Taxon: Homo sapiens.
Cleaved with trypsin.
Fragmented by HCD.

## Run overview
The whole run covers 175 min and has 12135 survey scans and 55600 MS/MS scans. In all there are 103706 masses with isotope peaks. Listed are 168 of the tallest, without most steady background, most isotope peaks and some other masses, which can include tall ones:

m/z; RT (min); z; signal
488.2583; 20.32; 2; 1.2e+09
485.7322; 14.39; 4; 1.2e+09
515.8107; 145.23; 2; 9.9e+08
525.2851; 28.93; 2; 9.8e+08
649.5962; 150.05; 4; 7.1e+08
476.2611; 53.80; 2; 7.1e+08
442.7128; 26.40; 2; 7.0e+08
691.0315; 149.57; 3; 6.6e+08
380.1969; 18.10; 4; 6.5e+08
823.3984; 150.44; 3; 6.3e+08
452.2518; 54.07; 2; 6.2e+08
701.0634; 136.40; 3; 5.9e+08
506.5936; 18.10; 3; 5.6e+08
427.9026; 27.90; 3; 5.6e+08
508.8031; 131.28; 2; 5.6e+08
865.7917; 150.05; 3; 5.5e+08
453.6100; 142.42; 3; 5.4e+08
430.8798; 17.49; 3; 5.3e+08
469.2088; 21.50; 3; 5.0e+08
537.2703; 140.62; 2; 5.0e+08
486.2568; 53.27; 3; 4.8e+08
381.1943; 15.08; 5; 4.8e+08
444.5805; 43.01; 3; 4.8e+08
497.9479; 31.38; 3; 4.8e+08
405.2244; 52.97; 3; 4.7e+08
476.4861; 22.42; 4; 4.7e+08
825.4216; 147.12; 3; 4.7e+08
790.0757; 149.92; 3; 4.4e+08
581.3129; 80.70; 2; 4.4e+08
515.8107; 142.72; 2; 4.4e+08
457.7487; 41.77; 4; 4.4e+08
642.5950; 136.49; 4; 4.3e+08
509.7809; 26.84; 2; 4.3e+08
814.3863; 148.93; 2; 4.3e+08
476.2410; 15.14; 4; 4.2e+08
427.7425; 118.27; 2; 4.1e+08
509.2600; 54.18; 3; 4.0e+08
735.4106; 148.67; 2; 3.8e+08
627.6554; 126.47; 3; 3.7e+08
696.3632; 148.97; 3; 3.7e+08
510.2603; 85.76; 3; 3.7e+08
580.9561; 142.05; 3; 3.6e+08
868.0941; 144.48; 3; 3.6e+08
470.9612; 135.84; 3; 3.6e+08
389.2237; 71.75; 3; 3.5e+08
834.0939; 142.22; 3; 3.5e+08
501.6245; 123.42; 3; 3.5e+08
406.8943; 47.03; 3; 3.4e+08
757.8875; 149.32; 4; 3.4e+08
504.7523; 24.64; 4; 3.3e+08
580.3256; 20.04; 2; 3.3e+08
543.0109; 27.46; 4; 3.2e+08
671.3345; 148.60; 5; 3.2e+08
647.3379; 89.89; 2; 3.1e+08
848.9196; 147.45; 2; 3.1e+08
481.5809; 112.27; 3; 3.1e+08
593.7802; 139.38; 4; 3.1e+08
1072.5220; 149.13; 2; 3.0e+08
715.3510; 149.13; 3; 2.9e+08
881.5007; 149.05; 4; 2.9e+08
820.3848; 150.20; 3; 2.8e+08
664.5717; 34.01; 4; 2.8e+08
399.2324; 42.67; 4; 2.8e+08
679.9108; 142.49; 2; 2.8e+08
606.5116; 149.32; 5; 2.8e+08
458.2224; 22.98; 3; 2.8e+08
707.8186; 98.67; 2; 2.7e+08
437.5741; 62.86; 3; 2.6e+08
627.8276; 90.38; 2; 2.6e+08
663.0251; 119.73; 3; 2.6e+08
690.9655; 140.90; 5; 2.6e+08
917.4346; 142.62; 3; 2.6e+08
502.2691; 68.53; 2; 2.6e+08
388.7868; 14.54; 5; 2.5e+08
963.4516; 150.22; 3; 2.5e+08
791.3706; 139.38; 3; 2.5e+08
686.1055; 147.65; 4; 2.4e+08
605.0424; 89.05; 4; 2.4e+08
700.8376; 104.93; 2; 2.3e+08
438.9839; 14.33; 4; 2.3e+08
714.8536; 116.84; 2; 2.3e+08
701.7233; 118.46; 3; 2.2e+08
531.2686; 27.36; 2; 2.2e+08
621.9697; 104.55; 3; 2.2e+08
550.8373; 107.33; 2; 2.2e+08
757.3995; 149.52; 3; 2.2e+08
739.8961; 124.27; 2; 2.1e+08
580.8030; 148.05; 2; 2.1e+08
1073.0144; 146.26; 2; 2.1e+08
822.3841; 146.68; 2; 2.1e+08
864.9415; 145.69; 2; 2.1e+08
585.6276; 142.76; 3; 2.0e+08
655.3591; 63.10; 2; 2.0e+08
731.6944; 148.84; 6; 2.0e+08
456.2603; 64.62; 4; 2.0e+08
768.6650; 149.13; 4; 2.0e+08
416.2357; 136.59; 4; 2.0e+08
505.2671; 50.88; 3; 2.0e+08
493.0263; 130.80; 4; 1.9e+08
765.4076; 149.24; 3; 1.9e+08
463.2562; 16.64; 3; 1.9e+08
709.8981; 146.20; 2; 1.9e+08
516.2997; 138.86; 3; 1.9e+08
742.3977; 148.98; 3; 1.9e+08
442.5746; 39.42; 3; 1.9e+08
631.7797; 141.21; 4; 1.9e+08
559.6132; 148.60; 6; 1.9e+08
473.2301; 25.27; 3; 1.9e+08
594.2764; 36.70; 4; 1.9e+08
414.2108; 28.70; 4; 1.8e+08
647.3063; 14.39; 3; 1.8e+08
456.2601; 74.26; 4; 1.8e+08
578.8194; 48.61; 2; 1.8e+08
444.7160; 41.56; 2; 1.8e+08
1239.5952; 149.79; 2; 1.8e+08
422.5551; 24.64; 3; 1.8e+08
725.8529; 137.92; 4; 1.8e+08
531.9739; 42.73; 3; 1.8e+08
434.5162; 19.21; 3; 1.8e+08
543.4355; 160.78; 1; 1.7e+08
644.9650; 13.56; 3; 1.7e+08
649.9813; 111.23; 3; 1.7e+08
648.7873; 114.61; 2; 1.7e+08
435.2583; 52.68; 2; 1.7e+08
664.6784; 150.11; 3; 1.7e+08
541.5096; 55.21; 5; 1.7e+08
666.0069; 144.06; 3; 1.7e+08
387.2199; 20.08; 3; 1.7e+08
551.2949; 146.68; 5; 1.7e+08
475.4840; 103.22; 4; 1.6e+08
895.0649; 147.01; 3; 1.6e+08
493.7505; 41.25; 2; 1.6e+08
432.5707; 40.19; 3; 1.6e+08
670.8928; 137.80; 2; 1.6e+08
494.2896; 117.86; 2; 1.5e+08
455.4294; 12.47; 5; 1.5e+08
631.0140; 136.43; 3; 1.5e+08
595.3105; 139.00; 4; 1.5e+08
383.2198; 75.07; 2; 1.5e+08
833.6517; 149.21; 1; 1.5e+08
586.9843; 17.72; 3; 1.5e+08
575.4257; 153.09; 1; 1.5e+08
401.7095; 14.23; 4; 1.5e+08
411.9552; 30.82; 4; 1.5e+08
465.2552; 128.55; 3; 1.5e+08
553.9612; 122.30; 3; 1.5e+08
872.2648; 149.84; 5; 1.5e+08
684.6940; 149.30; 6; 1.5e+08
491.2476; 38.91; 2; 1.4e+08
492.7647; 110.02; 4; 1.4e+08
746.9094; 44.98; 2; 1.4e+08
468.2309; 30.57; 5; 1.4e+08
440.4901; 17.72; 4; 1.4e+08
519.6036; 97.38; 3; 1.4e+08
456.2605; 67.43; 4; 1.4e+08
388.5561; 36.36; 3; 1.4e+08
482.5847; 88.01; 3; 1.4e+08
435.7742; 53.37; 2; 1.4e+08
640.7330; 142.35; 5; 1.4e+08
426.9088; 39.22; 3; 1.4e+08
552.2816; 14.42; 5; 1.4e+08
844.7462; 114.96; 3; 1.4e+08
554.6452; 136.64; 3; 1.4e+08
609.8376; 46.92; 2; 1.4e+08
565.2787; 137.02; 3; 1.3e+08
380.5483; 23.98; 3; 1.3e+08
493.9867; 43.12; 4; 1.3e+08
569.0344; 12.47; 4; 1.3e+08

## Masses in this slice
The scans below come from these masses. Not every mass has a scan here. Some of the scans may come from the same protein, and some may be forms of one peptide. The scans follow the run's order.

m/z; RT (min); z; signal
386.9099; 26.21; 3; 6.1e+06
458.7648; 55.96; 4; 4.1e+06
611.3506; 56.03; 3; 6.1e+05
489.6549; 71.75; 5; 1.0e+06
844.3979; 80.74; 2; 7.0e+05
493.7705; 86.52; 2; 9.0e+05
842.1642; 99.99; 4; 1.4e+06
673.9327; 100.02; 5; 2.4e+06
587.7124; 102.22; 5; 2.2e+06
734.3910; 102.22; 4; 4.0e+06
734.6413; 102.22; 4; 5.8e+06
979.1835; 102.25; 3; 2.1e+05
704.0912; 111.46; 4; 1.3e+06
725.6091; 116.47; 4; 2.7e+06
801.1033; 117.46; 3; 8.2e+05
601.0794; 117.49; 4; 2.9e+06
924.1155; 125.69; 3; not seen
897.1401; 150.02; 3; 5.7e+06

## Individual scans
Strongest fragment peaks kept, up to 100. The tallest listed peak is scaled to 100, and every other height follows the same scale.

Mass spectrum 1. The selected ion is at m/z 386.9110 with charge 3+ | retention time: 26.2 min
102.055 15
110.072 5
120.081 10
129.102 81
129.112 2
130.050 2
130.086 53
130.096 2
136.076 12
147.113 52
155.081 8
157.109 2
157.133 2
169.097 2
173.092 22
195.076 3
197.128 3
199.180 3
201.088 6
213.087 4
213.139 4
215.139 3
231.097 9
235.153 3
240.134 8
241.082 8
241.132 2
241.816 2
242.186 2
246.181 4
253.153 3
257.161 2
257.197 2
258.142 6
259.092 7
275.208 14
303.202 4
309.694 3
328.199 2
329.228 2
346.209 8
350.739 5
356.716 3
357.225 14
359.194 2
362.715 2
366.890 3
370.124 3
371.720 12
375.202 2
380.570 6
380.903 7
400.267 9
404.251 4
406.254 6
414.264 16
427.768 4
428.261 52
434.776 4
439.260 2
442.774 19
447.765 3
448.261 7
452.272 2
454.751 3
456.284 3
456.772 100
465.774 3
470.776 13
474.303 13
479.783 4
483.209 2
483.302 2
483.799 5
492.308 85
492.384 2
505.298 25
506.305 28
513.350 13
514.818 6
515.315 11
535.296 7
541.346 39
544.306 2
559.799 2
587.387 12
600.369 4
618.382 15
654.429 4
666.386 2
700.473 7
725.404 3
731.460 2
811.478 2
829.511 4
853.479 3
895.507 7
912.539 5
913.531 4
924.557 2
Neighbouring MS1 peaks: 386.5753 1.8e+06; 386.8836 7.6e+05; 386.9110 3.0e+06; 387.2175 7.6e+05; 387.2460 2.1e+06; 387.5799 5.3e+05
Candidates, best first:
  RTVALLTEKK - 99%
Protein: Mitochondrial inner membrane m-AAA protease component AFG3L2 (AFG3L2, Q9Y4W6)
Assignments: 102.06 Imm-E | 129.10 y(1)-H2O+ | 129.11 a(1)+ | 130.09 y(1)-NH3+ | 147.11 y(1)+ | 241.13 b(2)-NH3+ | 253.15 y(4)++ | 257.20 y(2)-H2O+ | 275.21 y(2)+ | 309.69 y(5)++ | 329.23 a(3)+ | 357.23 b(3)+ | 359.19 TEK internal | 400.27 a(4)+ | 404.25 y(3)+ | 428.26 b(4)+ | 442.77 y(8)-NH3++ | 505.30 y(4)+ | 513.35 a(5)+ | 541.35 b(5)+ | 600.37 y(5)-H2O+ | 618.38 y(5)+ | 654.43 b(6)+ | 731.46 y(6)+
Probably mixed in: AEEELIKAQK (3+), giving 201.09 b(2)+ | 346.21 y(3)+ | 474.30 y(4)+ | 587.39 y(5)+ | 700.47 y(6)+ | 829.51 y(7)+

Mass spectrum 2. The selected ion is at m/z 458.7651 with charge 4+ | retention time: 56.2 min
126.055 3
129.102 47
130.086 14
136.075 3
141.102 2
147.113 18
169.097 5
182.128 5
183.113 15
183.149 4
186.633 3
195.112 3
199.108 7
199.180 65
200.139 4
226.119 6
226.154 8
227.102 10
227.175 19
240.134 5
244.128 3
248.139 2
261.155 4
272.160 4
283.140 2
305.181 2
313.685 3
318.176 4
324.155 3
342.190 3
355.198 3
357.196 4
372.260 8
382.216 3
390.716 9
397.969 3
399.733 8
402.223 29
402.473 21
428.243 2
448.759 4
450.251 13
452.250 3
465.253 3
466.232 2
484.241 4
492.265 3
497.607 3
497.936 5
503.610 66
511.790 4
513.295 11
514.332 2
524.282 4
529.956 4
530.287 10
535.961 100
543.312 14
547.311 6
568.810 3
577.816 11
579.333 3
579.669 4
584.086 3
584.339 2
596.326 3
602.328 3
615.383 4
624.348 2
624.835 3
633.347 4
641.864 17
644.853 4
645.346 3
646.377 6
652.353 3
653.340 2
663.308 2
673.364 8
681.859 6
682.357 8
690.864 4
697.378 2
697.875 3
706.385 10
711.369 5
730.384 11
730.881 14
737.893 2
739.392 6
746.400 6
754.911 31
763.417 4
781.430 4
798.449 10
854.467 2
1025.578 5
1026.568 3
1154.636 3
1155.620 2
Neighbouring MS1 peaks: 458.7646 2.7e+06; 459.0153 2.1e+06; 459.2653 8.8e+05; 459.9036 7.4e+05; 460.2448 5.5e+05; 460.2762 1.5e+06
Candidates, best first:
  ILPPEKEGGLPRQVGNK - 99%
Protein: Plasma membrane calcium-transporting ATPase 4 (ATP2B4, P23634)
Assignments: 129.10 y(1)-H2O+ | 130.09 y(1)-NH3+ | 147.11 y(1)+ | 195.11 PP internal | 199.11 PE-CO internal | 199.18 a(2)+ | 227.10 PE internal | 227.18 b(2)+ | 244.13 y(2)-NH3+ | 261.16 y(2)+ | 318.18 y(3)+ | 324.16 PPE internal | 355.20 PEK internal | 382.22 PRQ internal | 399.73 y(7)++ | 402.22 y(15)++++ | 402.47 y(15)++++ isotope | 428.24 y(12)+++ | 452.25 b(9)-H2O++ | 484.24 PEKE internal | 503.61 y(14)+++ | 513.30 y(10)++ | 535.96 y(15)+++ | 568.81 y(11)-H2O++ | 577.82 y(11)++ | 633.35 y(12)-NH3++ | 641.86 y(12)++ | 652.35 PRQVGN internal | 697.38 y(13)-H2O++ | 697.88 y(13)-NH3++ | 706.39 y(13)++ | 746.40 y(14)-NH3++ | 754.91 y(14)++ | 781.43 y(7)-NH3+ | 798.45 y(7)+ | 1025.58 y(10)+ | 1154.64 y(11)+

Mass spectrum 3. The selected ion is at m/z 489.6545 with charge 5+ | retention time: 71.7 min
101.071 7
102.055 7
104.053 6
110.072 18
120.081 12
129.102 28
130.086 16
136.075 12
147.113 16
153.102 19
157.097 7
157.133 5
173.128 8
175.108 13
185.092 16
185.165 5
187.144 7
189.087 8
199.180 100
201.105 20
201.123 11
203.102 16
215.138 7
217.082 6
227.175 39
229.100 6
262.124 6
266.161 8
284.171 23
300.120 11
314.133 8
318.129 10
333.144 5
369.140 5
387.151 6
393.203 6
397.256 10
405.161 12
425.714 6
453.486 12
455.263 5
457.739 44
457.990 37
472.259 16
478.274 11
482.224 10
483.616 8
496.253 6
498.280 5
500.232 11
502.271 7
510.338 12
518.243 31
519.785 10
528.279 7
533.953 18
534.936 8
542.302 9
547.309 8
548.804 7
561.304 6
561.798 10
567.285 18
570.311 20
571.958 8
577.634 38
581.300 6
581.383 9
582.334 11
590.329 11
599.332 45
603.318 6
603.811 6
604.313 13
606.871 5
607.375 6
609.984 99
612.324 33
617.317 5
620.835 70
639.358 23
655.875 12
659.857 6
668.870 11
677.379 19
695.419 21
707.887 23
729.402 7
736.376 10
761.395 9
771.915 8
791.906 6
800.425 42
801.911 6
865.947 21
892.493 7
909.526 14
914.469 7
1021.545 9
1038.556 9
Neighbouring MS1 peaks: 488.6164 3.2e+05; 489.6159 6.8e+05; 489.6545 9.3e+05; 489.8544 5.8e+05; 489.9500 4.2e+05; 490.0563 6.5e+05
Candidates, best first:
  ISTTDVPMGQHNFQNRTLRTK - 99%
Protein: Adenylate cyclase type 2 (ADCY2, Q08462)
Assignments: 101.07 Imm-Q | 104.05 Imm-M | 110.07 Imm-H | 120.08 Imm-F | 129.10 y(1)-H2O+ | 130.09 y(1)-NH3+ | 147.11 y(1)+ | 173.13 a(2)+ | 201.12 b(2)+ | 300.12 TTD-H2O internal | 318.13 TTD internal | 405.16 STTD internal | 472.26 y(11)+++ | 500.23 b(5)-H2O+ | 518.24 b(5)+ | 533.95 y(13)+++ | 577.63 y(14)+++ | 582.33 y(9)++ | 609.98 y(15)+++ | 617.32 b(6)+ | 639.36 y(10)++ | 707.89 y(11)++ | 771.92 y(12)++ | 791.91 y(13)-NH3++ | 800.43 y(13)++ | 865.95 y(14)++ | 914.47 y(15)++

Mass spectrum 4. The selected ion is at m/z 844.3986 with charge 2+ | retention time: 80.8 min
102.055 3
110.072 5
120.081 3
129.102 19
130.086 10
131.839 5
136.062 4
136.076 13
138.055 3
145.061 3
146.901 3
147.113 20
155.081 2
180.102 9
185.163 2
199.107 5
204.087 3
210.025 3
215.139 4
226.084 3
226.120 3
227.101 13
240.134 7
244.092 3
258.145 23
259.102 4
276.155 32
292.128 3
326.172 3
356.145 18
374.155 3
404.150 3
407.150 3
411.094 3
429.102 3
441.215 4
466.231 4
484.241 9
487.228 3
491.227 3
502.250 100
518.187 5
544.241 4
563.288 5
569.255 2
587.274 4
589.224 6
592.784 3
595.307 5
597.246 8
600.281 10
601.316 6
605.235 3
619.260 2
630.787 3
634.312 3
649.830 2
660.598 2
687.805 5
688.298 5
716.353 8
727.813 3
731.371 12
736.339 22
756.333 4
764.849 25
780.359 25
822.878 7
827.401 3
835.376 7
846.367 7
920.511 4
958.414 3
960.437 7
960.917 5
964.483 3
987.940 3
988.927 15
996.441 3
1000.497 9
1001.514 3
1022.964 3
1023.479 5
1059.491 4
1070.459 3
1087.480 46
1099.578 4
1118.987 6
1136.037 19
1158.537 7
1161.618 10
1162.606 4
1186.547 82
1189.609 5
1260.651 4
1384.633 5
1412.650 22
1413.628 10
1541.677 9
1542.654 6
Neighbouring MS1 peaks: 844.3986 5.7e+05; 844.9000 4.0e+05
Candidates, best first:
  [Gln->pyro-Glu]-QDYQAVRNEVPEEK - 99%
Protein: Plasma membrane calcium-transporting ATPase 4 (ATP2B4, P23634)
Assignments: 102.06 Imm-E | 129.10 y(1)-H2O+ | 130.09 y(1)-NH3+ | 136.08 Imm-Y | 147.11 y(1)+ | 199.11 PE-CO internal | 226.08 NE-H2O internal | 227.10 PE internal | 244.09 NE internal | 258.15 y(2)-H2O+ | 276.16 y(2)+ | 292.13 YQ internal | 326.17 EVP internal | 356.15 PEE internal | 484.24 y(4)-H2O+ | 502.25 y(4)+ | 518.19 b(4)+ | 544.24 b(9)++ | 589.22 b(5)+ | 601.32 y(5)+ | 649.83 y(11)++ | 688.30 b(6)+ | 731.37 y(12)++ | 780.36 y(13)-NH3++ | 1000.50 y(8)+ | 1059.49 a(9)+ | 1070.46 b(9)-NH3+ | 1087.48 b(9)+ | 1099.58 y(9)+ | 1186.55 b(10)+ | 1412.65 b(12)+ | 1541.68 b(13)+

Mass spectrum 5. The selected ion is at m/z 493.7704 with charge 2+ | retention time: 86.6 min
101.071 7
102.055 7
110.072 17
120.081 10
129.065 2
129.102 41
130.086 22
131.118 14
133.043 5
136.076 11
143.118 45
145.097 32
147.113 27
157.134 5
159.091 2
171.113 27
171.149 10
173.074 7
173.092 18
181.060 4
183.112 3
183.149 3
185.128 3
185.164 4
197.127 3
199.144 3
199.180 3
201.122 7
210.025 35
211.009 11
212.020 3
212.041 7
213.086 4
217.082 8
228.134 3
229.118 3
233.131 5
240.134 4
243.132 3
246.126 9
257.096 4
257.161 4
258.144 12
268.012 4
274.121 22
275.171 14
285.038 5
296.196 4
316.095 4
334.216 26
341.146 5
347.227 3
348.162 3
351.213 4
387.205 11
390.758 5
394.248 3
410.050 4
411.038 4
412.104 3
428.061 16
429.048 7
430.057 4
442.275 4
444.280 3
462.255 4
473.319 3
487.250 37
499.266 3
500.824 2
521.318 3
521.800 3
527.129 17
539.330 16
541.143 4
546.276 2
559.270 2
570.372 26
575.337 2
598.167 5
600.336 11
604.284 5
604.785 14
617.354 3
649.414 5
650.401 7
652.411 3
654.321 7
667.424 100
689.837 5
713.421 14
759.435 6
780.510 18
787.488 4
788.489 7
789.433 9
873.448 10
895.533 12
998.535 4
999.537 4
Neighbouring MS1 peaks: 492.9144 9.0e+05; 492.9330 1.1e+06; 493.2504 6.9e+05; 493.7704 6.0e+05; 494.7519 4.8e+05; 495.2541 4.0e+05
Candidates, best first:
  IC[Carbamidomethyl]LLPDQK - 99%
Protein: Synaptotagmin-17 (SYT17, Q9BSW7)
Assignments: 101.07 Imm-Q | 129.10 y(1)-H2O+ | 130.09 y(1)-NH3+ | 133.04 Imm-C(cam) | 147.11 y(1)+ | 246.13 a(2)+ | 257.16 y(2)-H2O+ | 258.14 y(2)-NH3+ | 274.12 b(2)+ | 275.17 y(2)+ | 387.21 b(3)+ | 487.25 y(4)+ | 600.34 y(5)+ | 713.42 y(6)+ | 873.45 y(7)+

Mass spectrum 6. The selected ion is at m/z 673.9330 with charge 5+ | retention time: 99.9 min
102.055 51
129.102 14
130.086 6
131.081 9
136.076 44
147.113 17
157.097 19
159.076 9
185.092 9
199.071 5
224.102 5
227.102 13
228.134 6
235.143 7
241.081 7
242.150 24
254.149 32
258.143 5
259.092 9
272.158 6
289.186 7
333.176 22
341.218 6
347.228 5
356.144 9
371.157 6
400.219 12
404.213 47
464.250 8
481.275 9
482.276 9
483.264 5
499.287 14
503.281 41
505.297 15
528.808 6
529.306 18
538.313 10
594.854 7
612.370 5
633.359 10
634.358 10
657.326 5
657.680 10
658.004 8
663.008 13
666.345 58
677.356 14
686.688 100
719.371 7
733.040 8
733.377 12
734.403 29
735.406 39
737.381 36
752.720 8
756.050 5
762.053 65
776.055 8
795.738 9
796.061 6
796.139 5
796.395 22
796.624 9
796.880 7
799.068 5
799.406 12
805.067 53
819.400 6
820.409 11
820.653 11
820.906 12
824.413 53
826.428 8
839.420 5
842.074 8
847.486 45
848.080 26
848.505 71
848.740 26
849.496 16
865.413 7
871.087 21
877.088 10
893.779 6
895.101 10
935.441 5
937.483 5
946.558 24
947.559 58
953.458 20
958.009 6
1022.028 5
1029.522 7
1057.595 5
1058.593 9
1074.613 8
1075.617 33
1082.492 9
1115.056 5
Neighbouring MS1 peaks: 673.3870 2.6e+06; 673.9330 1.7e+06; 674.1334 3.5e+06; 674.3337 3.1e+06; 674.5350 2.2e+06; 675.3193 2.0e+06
Candidates, best first:
  SPGETSKPRPFAGGGYRLGAAPEEESAYVAGEK - 90%
Protein: NSFL1 cofactor p47 (NSFL1C, Q9UNZ2)
Assignments: 102.06 Imm-E | 129.10 y(1)-H2O+ | 130.09 y(1)-NH3+ | 136.08 Imm-Y | 147.11 y(1)+ | 157.10 a(2)+ | 185.09 b(2)+ | 224.10 b(3)-H2O+ | 227.10 PE internal | 228.13 VAG internal | 241.08 EE-H2O internal | 242.15 LGA internal | 258.14 y(2)-H2O+ | 259.09 EE internal | 333.18 y(3)+ | 356.14 PEE internal | 371.16 b(4)+ | 404.21 y(4)+ | 503.28 y(5)+ | 663.01 b(20)+++ | 666.35 y(6)+ | 686.69 b(21)+++ | 719.37 y(7)-H2O+ | 737.38 y(7)+ | 762.05 b(23)+++ | 805.07 b(24)+++ | 824.41 y(8)+ | 848.08 b(25)+++ | 877.09 b(26)+++ | 893.78 y(26)+++ | 935.44 y(9)-H2O+ | 953.46 y(9)+ | 1029.52 b(21)++ | 1082.49 y(10)+
Probably mixed in: GTIQVITQGTSLK (2+), giving 159.08 b(2)+ | 272.16 b(3)+ | 347.23 y(3)+ | 400.22 b(4)+ | 499.29 b(5)+ | 505.30 y(5)+ | 612.37 b(6)+ | 633.36 y(6)+ | 734.40 y(7)+ | 847.49 y(8)+ | 946.56 y(9)+ | 1074.61 y(10)+

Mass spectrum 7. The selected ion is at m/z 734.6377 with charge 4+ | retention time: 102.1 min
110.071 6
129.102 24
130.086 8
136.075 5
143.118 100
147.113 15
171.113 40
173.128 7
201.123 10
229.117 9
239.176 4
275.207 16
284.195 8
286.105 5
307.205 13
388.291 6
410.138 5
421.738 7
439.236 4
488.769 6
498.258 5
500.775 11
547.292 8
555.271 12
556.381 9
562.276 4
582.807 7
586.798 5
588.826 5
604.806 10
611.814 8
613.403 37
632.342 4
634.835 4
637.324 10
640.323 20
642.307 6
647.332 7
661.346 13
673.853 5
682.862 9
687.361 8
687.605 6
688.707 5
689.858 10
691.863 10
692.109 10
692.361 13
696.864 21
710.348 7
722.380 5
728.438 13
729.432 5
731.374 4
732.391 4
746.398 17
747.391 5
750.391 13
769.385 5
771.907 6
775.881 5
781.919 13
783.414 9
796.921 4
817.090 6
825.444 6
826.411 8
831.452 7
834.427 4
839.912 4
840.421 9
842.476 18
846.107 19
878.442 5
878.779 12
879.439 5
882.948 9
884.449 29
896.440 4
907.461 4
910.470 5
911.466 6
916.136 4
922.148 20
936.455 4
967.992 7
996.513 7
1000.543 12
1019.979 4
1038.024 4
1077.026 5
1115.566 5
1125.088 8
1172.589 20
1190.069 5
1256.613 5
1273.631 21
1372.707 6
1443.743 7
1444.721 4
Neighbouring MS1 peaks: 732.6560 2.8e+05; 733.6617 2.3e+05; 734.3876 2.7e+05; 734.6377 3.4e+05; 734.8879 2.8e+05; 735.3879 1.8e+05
Candidates, best first:
  GIIDSTVGEHRQVVAVTGDGTNDGPALKK via the M+1 peak - 99%
Protein: Plasma membrane calcium-transporting ATPase 4 (ATP2B4, P23634)
Assignments: 110.07 Imm-H | 129.10 y(1)-H2O+ | 130.09 y(1)-NH3+ | 143.12 a(2)+ | 147.11 y(1)+ | 171.11 b(2)+ | 173.13 TV-CO internal | 201.12 TV internal | 229.12 ID internal | 275.21 y(2)+ | 284.20 b(3)+ | 307.21 y(6)++ | 388.29 y(3)+ | 421.74 y(8)++ | 500.78 y(10)++ | 556.38 y(5)+ | 586.80 y(12)++ | 613.40 y(6)+ | 637.32 y(13)++ | 647.33 b(12)++ | 691.86 y(27)++++ | 692.11 y(27)++++ isotope | 692.36 y(27)++++ 2nd isotope | 696.86 b(13)++ | 722.38 y(15)++ | 728.44 y(7)+ | 746.40 b(14)++ | 750.39 y(22)+++ | 771.91 y(16)++ | 781.92 b(15)++ | 783.41 y(23)+++ | 817.09 y(24)+++ | 825.44 y(8)-NH3+ | 831.45 b(16)++ | 842.48 y(8)+ | 846.11 y(25)+++ | 884.45 y(26)+++ | 922.15 y(27)+++ | 967.99 b(19)++ | 996.51 b(20)++ | 1000.54 y(10)+ | 1038.02 b(21)-H2O++ | 1115.57 y(11)+ | 1125.09 y(22)++ | 1172.59 y(12)+ | 1190.07 b(24)++ | 1256.61 y(13)-NH3+ | 1273.63 y(13)+ | 1372.71 y(14)+ | 1443.74 y(15)+

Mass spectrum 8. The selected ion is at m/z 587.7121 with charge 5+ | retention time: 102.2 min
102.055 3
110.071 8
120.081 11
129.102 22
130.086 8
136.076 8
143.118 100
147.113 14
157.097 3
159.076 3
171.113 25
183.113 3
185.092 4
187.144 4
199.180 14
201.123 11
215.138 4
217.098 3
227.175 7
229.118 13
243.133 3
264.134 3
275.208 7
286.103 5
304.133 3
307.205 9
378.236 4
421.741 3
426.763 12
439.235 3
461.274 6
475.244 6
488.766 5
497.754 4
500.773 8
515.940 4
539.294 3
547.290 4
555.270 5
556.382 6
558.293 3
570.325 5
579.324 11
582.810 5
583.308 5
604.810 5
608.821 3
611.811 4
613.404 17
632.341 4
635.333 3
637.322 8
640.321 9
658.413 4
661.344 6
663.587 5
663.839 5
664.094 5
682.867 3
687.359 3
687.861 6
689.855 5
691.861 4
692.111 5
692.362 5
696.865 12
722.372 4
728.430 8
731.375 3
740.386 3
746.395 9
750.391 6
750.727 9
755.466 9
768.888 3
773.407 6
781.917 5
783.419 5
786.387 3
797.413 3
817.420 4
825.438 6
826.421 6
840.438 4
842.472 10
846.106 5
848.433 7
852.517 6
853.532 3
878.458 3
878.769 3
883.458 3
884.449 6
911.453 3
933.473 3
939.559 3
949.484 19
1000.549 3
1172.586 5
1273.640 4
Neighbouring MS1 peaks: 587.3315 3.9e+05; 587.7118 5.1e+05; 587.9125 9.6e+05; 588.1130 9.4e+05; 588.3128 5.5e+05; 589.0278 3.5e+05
Candidates, best first:
  GIIDSTVGEHRQVVAVTGDGTNDGPALKK - 99%
Protein: Plasma membrane calcium-transporting ATPase 4 (ATP2B4, P23634)
Assignments: 102.06 Imm-E | 110.07 Imm-H | 129.10 y(1)-H2O+ | 130.09 y(1)-NH3+ | 143.12 a(2)+ | 147.11 y(1)+ | 157.10 VG internal | 159.08 TG internal | 171.11 b(2)+ | 183.11 TV-H2O internal | 199.18 II-CO internal | 201.12 TV internal | 227.18 II internal | 229.12 ID internal | 275.21 y(2)+ | 307.21 y(6)++ | 421.74 y(8)++ | 500.77 y(10)++ | 556.38 y(5)+ | 558.29 y(11)++ | 583.31 b(11)++ | 613.40 y(6)+ | 637.32 y(13)++ | 687.86 b(13)-H2O++ | 696.87 b(13)++ | 722.37 y(15)++ | 728.43 y(7)+ | 746.40 b(14)++ | 750.39 y(22)+++ | 750.73 y(22)+++ isotope | 773.41 b(15)-NH3++ | 781.92 b(15)++ | 783.42 y(23)+++ | 825.44 y(8)-NH3+ | 842.47 y(8)+ | 846.11 y(25)+++ | 884.45 y(26)+++ | 1000.55 y(10)+ | 1172.59 y(12)+ | 1273.64 y(13)+

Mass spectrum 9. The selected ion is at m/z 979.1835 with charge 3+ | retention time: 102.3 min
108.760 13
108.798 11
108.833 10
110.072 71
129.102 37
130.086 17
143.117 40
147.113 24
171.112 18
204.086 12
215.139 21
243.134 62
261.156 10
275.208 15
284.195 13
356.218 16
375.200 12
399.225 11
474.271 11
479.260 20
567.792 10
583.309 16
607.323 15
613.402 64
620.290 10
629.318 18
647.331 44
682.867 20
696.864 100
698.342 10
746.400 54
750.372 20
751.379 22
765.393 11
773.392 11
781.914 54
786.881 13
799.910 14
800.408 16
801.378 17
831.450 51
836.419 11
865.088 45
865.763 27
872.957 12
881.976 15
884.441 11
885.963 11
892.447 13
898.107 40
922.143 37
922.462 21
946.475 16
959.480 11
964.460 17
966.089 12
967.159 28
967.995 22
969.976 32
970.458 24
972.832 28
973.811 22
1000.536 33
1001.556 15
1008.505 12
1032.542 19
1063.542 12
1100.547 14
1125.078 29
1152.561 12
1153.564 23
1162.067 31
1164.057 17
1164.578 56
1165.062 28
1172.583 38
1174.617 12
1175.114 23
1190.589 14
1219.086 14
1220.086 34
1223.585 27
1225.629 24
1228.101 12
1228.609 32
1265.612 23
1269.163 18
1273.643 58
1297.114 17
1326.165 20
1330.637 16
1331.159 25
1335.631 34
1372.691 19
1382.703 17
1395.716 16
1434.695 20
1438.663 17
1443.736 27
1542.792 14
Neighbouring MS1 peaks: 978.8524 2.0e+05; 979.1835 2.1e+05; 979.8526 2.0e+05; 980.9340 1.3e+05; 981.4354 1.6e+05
Candidates, best first:
  GIIDSTVGEHRQVVAVTGDGTNDGPALKK via the M+1 peak - 99%
Protein: Plasma membrane calcium-transporting ATPase 4 (ATP2B4, P23634)
Assignments: 110.07 Imm-H | 129.10 y(1)-H2O+ | 130.09 y(1)-NH3+ | 143.12 a(2)+ | 147.11 y(1)+ | 171.11 b(2)+ | 275.21 y(2)+ | 284.20 b(3)+ | 399.23 b(4)+ | 583.31 b(11)++ | 613.40 y(6)+ | 647.33 b(12)++ | 696.86 b(13)++ | 746.40 b(14)++ | 773.39 b(15)-NH3++ | 781.91 b(15)++ | 831.45 b(16)++ | 872.96 b(17)-H2O++ | 881.98 b(17)++ | 922.14 y(27)+++ | 959.48 b(19)-NH3++ | 968.00 b(19)++ | 972.83 precursor-H2O+++ | 1000.54 y(10)+ | 1125.08 y(22)++ | 1152.56 b(23)-H2O++ | 1172.58 y(12)+ | 1174.62 y(23)++ | 1175.11 y(23)++ isotope | 1265.61 b(26)-NH3++ | 1273.64 y(13)+ | 1326.17 y(26)++ | 1372.69 y(14)+ | 1382.70 y(27)++ | 1443.74 y(15)+ | 1542.79 y(16)+

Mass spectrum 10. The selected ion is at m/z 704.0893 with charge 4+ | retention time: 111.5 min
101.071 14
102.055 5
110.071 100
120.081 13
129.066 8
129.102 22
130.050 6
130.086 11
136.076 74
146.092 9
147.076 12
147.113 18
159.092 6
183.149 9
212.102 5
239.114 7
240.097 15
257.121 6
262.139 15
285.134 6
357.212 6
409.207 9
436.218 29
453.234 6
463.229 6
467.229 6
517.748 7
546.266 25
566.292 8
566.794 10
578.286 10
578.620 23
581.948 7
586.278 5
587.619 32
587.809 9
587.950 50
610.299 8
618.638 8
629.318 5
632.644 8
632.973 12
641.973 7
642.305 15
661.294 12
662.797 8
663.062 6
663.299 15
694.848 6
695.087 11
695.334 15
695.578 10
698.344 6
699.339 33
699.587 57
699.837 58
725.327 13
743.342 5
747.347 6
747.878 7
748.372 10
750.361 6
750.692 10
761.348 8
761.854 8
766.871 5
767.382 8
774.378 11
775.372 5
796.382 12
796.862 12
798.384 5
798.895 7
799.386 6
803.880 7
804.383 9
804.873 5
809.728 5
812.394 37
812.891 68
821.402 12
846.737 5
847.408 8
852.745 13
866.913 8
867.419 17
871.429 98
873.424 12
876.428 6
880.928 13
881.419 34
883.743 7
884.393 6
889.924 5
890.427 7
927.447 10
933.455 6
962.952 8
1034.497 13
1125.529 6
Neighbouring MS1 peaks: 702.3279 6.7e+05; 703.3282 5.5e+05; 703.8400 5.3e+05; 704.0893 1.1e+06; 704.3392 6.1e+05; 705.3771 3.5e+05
Candidates, best first:
  QQESLARHLQTYGEHYPLDHFDK via the M+1 peak - 85%
Protein: 2-oxoisovalerate dehydrogenase subunit alpha, mitochondrial (BCKDHA, P12694)
Assignments: 101.07 a(1)+ | 102.06 Imm-E | 110.07 Imm-H | 120.08 Imm-F | 129.10 y(1)-H2O+ | 130.09 y(1)-NH3+ | 136.08 Imm-Y | 147.11 y(1)+ | 239.11 b(2)-H2O+ | 240.10 b(2)-NH3+ | 257.12 b(2)+ | 262.14 y(2)+ | 285.13 HF internal | 409.21 y(3)+ | 436.22 y(7)++ | 463.23 PLDH internal | 467.23 b(8)-NH3++ | 517.75 y(8)++ | 546.27 y(4)+ | 586.28 b(5)+ | 610.30 PLDHF internal | 661.29 y(5)+ | 699.34 precursor-H2O++++ | 699.59 precursor-NH3++++ | 699.84 precursor-NH3++++ isotope | 725.33 PLDHFD internal | 747.88 b(13)-H2O++ | 748.37 b(13)-NH3++ | 774.38 y(6)+ | 809.73 y(20)+++ | 812.39 b(14)-H2O++ | 812.89 b(14)-NH3++ | 821.40 b(14)++ | 852.75 y(21)+++ | 871.43 y(7)+ | 880.93 b(15)-H2O++ | 881.42 b(15)-NH3++ | 889.92 b(15)++ | 890.43 b(15)++ isotope | 933.46 b(8)-NH3+ | 962.95 b(16)-NH3++ | 1034.50 y(8)+ | 1125.53 b(19)-NH3++

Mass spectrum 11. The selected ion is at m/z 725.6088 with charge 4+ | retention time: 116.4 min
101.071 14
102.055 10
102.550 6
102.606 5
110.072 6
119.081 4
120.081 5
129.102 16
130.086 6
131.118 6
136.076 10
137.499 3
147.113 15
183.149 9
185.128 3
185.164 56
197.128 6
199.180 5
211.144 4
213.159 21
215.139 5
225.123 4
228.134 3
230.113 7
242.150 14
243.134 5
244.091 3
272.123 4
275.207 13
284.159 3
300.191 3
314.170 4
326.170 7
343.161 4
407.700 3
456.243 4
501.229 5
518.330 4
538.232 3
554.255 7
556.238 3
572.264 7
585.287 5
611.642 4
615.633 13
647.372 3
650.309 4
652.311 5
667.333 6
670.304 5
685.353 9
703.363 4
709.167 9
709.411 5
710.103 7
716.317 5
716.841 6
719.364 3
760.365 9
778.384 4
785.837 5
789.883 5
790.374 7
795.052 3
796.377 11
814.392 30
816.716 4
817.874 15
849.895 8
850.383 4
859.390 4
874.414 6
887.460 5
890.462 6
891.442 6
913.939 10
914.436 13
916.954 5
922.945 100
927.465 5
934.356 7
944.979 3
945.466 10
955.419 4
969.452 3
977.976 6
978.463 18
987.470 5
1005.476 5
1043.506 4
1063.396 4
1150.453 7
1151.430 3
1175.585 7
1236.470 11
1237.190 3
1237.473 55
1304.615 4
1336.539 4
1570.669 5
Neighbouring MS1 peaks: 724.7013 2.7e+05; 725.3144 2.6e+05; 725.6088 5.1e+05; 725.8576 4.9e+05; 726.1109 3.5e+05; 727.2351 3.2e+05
Candidates, best first:
  TQDGVALEIQPLN[Deamidated]SQEGIDNEEKDKK - 98%
Protein: Plasma membrane calcium-transporting ATPase 4 (ATP2B4, P23634)
Assignments: 101.07 Imm-Q | 102.06 Imm-E | 129.10 y(1)-H2O+ | 130.09 y(1)-NH3+ | 147.11 y(1)+ | 183.15 PL-CO internal | 185.13 AL internal | 211.14 PL internal | 215.14 LE-CO internal | 225.12 LE-H2O internal | 228.13 GVA internal | 230.11 b(2)+ | 242.15 IQ internal | 243.13 LE internal | 244.09 QD internal | 272.12 DGV internal | 275.21 y(2)+ | 314.17 ALE internal | 326.17 PLN[Deamidated] internal | 343.16 IDN internal | 501.23 b(5)+ | 518.33 y(4)+ | 554.26 b(6)-H2O+ | 572.26 b(6)+ | 615.63 y(16)+++ | 647.37 y(5)+ | 667.33 b(7)-H2O+ | 670.30 PLN[Deamidated]SQE internal | 685.35 b(7)+ | 716.84 y(12)++ | 760.37 y(13)++ | 796.38 b(8)-H2O+ | 814.39 b(8)+ | 817.87 y(14)++ | 874.41 y(15)++ | 890.46 y(7)+ | 913.94 y(16)-H2O++ | 914.44 y(16)-NH3++ | 922.95 y(16)++ | 927.47 b(9)+ | 977.98 y(17)-H2O++ | 978.46 y(17)-NH3++ | 987.47 y(8)-H2O+ | 1005.48 y(8)+ | 1043.51 y(18)++ | 1175.59 y(10)+ | 1304.62 y(11)+

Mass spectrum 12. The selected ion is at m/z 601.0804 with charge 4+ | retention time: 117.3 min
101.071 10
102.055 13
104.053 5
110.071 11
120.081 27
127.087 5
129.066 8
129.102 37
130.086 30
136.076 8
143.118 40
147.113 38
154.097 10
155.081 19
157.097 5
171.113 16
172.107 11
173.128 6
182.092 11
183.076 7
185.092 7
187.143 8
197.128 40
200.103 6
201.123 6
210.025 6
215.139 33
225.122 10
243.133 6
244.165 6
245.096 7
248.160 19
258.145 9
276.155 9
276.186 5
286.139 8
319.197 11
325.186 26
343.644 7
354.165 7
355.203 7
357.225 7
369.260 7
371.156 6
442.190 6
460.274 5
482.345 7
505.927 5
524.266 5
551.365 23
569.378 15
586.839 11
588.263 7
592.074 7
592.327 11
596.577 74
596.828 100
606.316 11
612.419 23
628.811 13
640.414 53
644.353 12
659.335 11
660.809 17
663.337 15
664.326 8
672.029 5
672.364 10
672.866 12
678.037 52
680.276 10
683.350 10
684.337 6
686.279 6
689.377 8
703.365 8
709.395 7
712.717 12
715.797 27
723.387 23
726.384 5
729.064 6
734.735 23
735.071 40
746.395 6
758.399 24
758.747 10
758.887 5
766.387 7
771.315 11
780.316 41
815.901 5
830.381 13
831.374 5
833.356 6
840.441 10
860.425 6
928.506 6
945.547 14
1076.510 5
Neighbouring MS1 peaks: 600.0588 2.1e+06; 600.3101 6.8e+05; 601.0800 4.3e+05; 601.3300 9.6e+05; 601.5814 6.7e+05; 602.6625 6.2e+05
Candidates, best first:
  QAGITVRMVTGDNINTARAIATK - 90%
Protein: Plasma membrane calcium-transporting ATPase 4 (ATP2B4, P23634)
Assignments: 101.07 a(1)+ | 104.05 Imm-M | 129.10 y(1)-H2O+ | 130.09 y(1)-NH3+ | 147.11 y(1)+ | 172.11 a(2)+ | 182.09 b(2)-H2O+ | 183.08 b(2)-NH3+ | 200.10 b(2)+ | 248.16 y(2)+ | 258.15 VTG internal | 319.20 y(3)+ | 355.20 b(7)-NH3++ | 357.23 TVR internal | 586.84 y(11)++ | 596.58 precursor-H2O++++ | 596.83 precursor-NH3++++ | 606.32 b(12)-H2O++ | 644.35 y(12)++ | 663.34 b(13)-H2O++ | 672.87 y(13)++ | 678.04 y(19)+++ | 709.40 b(7)-NH3+ | 723.39 y(14)++ | 734.74 y(21)+++ | 735.07 y(21)+++ isotope | 840.44 b(8)-NH3+ | 945.55 y(9)+

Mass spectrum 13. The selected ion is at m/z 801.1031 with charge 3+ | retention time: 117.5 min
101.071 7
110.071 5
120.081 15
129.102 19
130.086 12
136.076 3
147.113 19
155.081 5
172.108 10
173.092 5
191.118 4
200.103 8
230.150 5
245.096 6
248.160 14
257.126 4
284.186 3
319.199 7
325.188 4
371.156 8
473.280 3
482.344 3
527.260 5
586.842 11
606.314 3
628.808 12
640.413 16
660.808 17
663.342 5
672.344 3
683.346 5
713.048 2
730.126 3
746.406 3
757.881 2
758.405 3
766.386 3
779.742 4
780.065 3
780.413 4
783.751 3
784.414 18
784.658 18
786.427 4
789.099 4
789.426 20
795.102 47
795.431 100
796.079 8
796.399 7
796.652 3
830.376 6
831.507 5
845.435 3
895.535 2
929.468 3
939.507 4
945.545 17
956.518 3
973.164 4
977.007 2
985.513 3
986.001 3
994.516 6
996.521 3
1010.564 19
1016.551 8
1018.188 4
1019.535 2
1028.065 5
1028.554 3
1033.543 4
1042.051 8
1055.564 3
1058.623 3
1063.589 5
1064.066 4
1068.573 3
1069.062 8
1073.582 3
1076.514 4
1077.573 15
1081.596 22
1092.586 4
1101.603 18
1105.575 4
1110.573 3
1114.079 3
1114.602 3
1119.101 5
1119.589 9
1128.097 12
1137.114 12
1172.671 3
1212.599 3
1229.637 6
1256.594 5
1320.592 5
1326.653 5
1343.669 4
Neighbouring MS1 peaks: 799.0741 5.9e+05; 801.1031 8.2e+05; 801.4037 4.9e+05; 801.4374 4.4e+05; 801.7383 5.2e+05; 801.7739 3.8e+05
The same neutral mass as scan 12, in a different charge state and at about the same time. Recurring here: that scan's b(2)+, y(1)+, y(2)+, y(3)+, y(9)+ and y(11)++.
Candidates, best first:
  QAGITVRMVTGDNINTARAIATK - 99%
Protein: Plasma membrane calcium-transporting ATPase 4 (ATP2B4, P23634)
Assignments: 101.07 a(1)+ | 129.10 y(1)-H2O+ | 130.09 y(1)-NH3+ | 147.11 y(1)+ | 155.08 TA-H2O internal | 172.11 a(2)+ | 173.09 TA internal | 200.10 b(2)+ | 230.15 y(2)-H2O+ | 248.16 y(2)+ | 257.13 b(3)+ | 319.20 y(3)+ | 473.28 y(9)++ | 586.84 y(11)++ | 606.31 b(12)-H2O++ | 663.34 b(13)-H2O++ | 672.34 b(13)++ | 795.10 precursor-H2O+++ | 795.43 precursor-NH3+++ | 831.51 y(8)+ | 939.51 b(9)-NH3+ | 945.55 y(9)+ | 977.01 b(19)-NH3++ | 985.51 b(19)++ | 1016.55 y(19)++ | 1033.54 b(20)-NH3++ | 1042.05 b(20)++ | 1058.62 y(10)+ | 1068.57 b(21)-H2O++ | 1069.06 b(21)-NH3++ | 1077.57 b(21)++ | 1092.59 y(21)-H2O++ | 1101.60 y(21)++ | 1114.60 b(11)+ | 1119.10 b(22)-H2O++ | 1119.59 b(22)-NH3++ | 1128.10 b(22)++ | 1137.11 y(22)++ | 1172.67 y(11)+ | 1212.60 b(12)-NH3+ | 1229.64 b(12)+ | 1326.65 b(13)-NH3+ | 1343.67 b(13)+

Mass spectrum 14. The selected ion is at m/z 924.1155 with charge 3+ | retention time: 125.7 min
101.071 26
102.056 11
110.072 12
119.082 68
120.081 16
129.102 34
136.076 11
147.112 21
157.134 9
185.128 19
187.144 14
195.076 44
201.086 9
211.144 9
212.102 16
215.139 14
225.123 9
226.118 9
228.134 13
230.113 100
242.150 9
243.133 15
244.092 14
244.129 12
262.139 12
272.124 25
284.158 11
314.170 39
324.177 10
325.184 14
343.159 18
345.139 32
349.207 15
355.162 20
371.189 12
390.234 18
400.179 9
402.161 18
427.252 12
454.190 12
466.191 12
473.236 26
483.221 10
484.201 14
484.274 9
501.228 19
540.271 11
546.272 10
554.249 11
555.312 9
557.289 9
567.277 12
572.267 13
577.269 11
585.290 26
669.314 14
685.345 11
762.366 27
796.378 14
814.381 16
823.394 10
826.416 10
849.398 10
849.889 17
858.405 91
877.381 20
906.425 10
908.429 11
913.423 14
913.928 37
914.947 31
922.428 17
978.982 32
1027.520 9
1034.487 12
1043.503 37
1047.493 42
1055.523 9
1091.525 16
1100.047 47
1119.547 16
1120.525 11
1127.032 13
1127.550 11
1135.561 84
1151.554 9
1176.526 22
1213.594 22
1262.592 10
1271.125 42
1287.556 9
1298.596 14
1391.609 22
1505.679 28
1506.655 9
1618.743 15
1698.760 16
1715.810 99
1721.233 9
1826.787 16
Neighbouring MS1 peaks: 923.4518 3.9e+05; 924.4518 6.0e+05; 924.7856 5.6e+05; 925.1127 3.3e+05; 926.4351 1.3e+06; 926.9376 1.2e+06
Against scan 11, this peptide measures about 129.08 Da lighter. Shared peaks include that scan's b(2)+, b(5)+, b(6)+, b(7)+, b(8)+ and y(1)+. Shifted by that mass, divided by the ion's charge: that scan's y(16)++ to 858.41 (y(15)++ here), y(18)++ to 978.98 (y(17)++ here).
Candidates, best first:
  TQDGVALEIQPLNSQEGIDNEEKDK - 99%
Protein: Plasma membrane calcium-transporting ATPase 4 (ATP2B4, P23634)
Assignments: 101.07 Imm-Q | 102.06 Imm-E | 129.10 y(1)-H2O+ | 147.11 y(1)+ | 157.13 AL-CO internal | 185.13 AL internal | 211.14 PL internal | 212.10 b(2)-H2O+ | 215.14 LE-CO internal | 225.12 LE-H2O internal | 226.12 QP internal | 228.13 LN internal | 230.11 b(2)+ | 242.15 IQ internal | 243.13 LE internal | 244.09 QD internal | 244.13 y(2)-H2O+ | 262.14 y(2)+ | 272.12 DGV internal | 314.17 ALE internal | 325.18 PLN internal | 343.16 IDN internal | 345.14 b(3)+ | 371.19 EIQ internal | 390.23 y(3)+ | 400.18 QDGV internal | 402.16 b(4)+ | 427.25 ALEI internal | 473.24 a(5)+ | 483.22 b(5)-H2O+ | 484.20 b(5)-NH3+ | 484.27 LEIQ internal | 501.23 b(5)+ | 554.25 b(6)-H2O+ | 572.27 b(6)+ | 669.31 PLNSQE internal | 685.35 b(7)+ | 762.37 y(6)+ | 796.38 b(8)-H2O+ | 814.38 b(8)+ | 849.40 y(15)-H2O++ | 849.89 y(15)-NH3++ | 858.41 y(15)++ | 877.38 y(7)+ | 913.42 y(16)-H2O++ | 913.93 y(16)-NH3++ | 922.43 y(16)++ | 978.98 y(17)++ | 1034.49 y(18)-H2O++ | 1043.50 y(18)++ | 1047.49 y(9)+ | 1055.52 b(10)+ | 1091.53 y(19)-NH3++ | 1100.05 y(19)++ | 1127.03 y(20)-NH3++ | 1135.56 y(20)++ | 1176.53 y(10)+ | 1213.59 y(22)++ | 1262.59 y(23)-NH3++ | 1271.13 y(23)++ | 1287.56 y(11)-NH3+ | 1391.61 y(12)+ | 1505.68 y(13)+ | 1618.74 y(14)+ | 1698.76 y(15)-NH3+ | 1715.81 y(15)+

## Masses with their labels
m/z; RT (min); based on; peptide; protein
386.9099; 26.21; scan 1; RTVALLTEKK; AFG3L2
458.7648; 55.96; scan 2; ILPPEKEGGLPRQVGNK; ATP2B4
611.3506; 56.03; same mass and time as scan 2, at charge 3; ILPPEKEGGLPRQVGNK; ATP2B4
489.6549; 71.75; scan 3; ISTTDVPMGQHNFQNRTLRTK; ADCY2
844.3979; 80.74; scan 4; [Gln->pyro-Glu]-QDYQAVRNEVPEEK; ATP2B4
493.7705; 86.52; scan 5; IC[Carbamidomethyl]LLPDQK; SYT17
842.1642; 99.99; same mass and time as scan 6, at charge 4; SPGETSKPRPFAGGGYRLGAAPEEESAYVAGEK; NSFL1C
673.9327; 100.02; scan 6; SPGETSKPRPFAGGGYRLGAAPEEESAYVAGEK; NSFL1C
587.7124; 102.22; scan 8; GIIDSTVGEHRQVVAVTGDGTNDGPALKK; ATP2B4
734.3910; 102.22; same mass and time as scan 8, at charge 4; GIIDSTVGEHRQVVAVTGDGTNDGPALKK; ATP2B4
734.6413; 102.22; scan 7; GIIDSTVGEHRQVVAVTGDGTNDGPALKK via the M+1 peak; ATP2B4
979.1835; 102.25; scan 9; GIIDSTVGEHRQVVAVTGDGTNDGPALKK via the M+1 peak; ATP2B4
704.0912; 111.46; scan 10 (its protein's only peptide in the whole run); QQESLARHLQTYGEHYPLDHFDK via the M+1 peak; BCKDHA (rests on one peptide)
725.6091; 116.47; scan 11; TQDGVALEIQPLN[Deamidated]SQEGIDNEEKDKK; ATP2B4
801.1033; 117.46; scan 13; QAGITVRMVTGDNINTARAIATK; ATP2B4
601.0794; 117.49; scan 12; QAGITVRMVTGDNINTARAIATK; ATP2B4
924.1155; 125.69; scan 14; TQDGVALEIQPLNSQEGIDNEEKDK; ATP2B4
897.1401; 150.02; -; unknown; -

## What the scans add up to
- Scans 2, 4, 7, 8, 9, 11, 12, 13 and 14: 6 peptides of Plasma membrane calcium-transporting ATPase 4 (ATP2B4, P23634). These scans cover residues 315-340, 518-534, 548-561, 687-709 and 767-795 of its 1241 residues.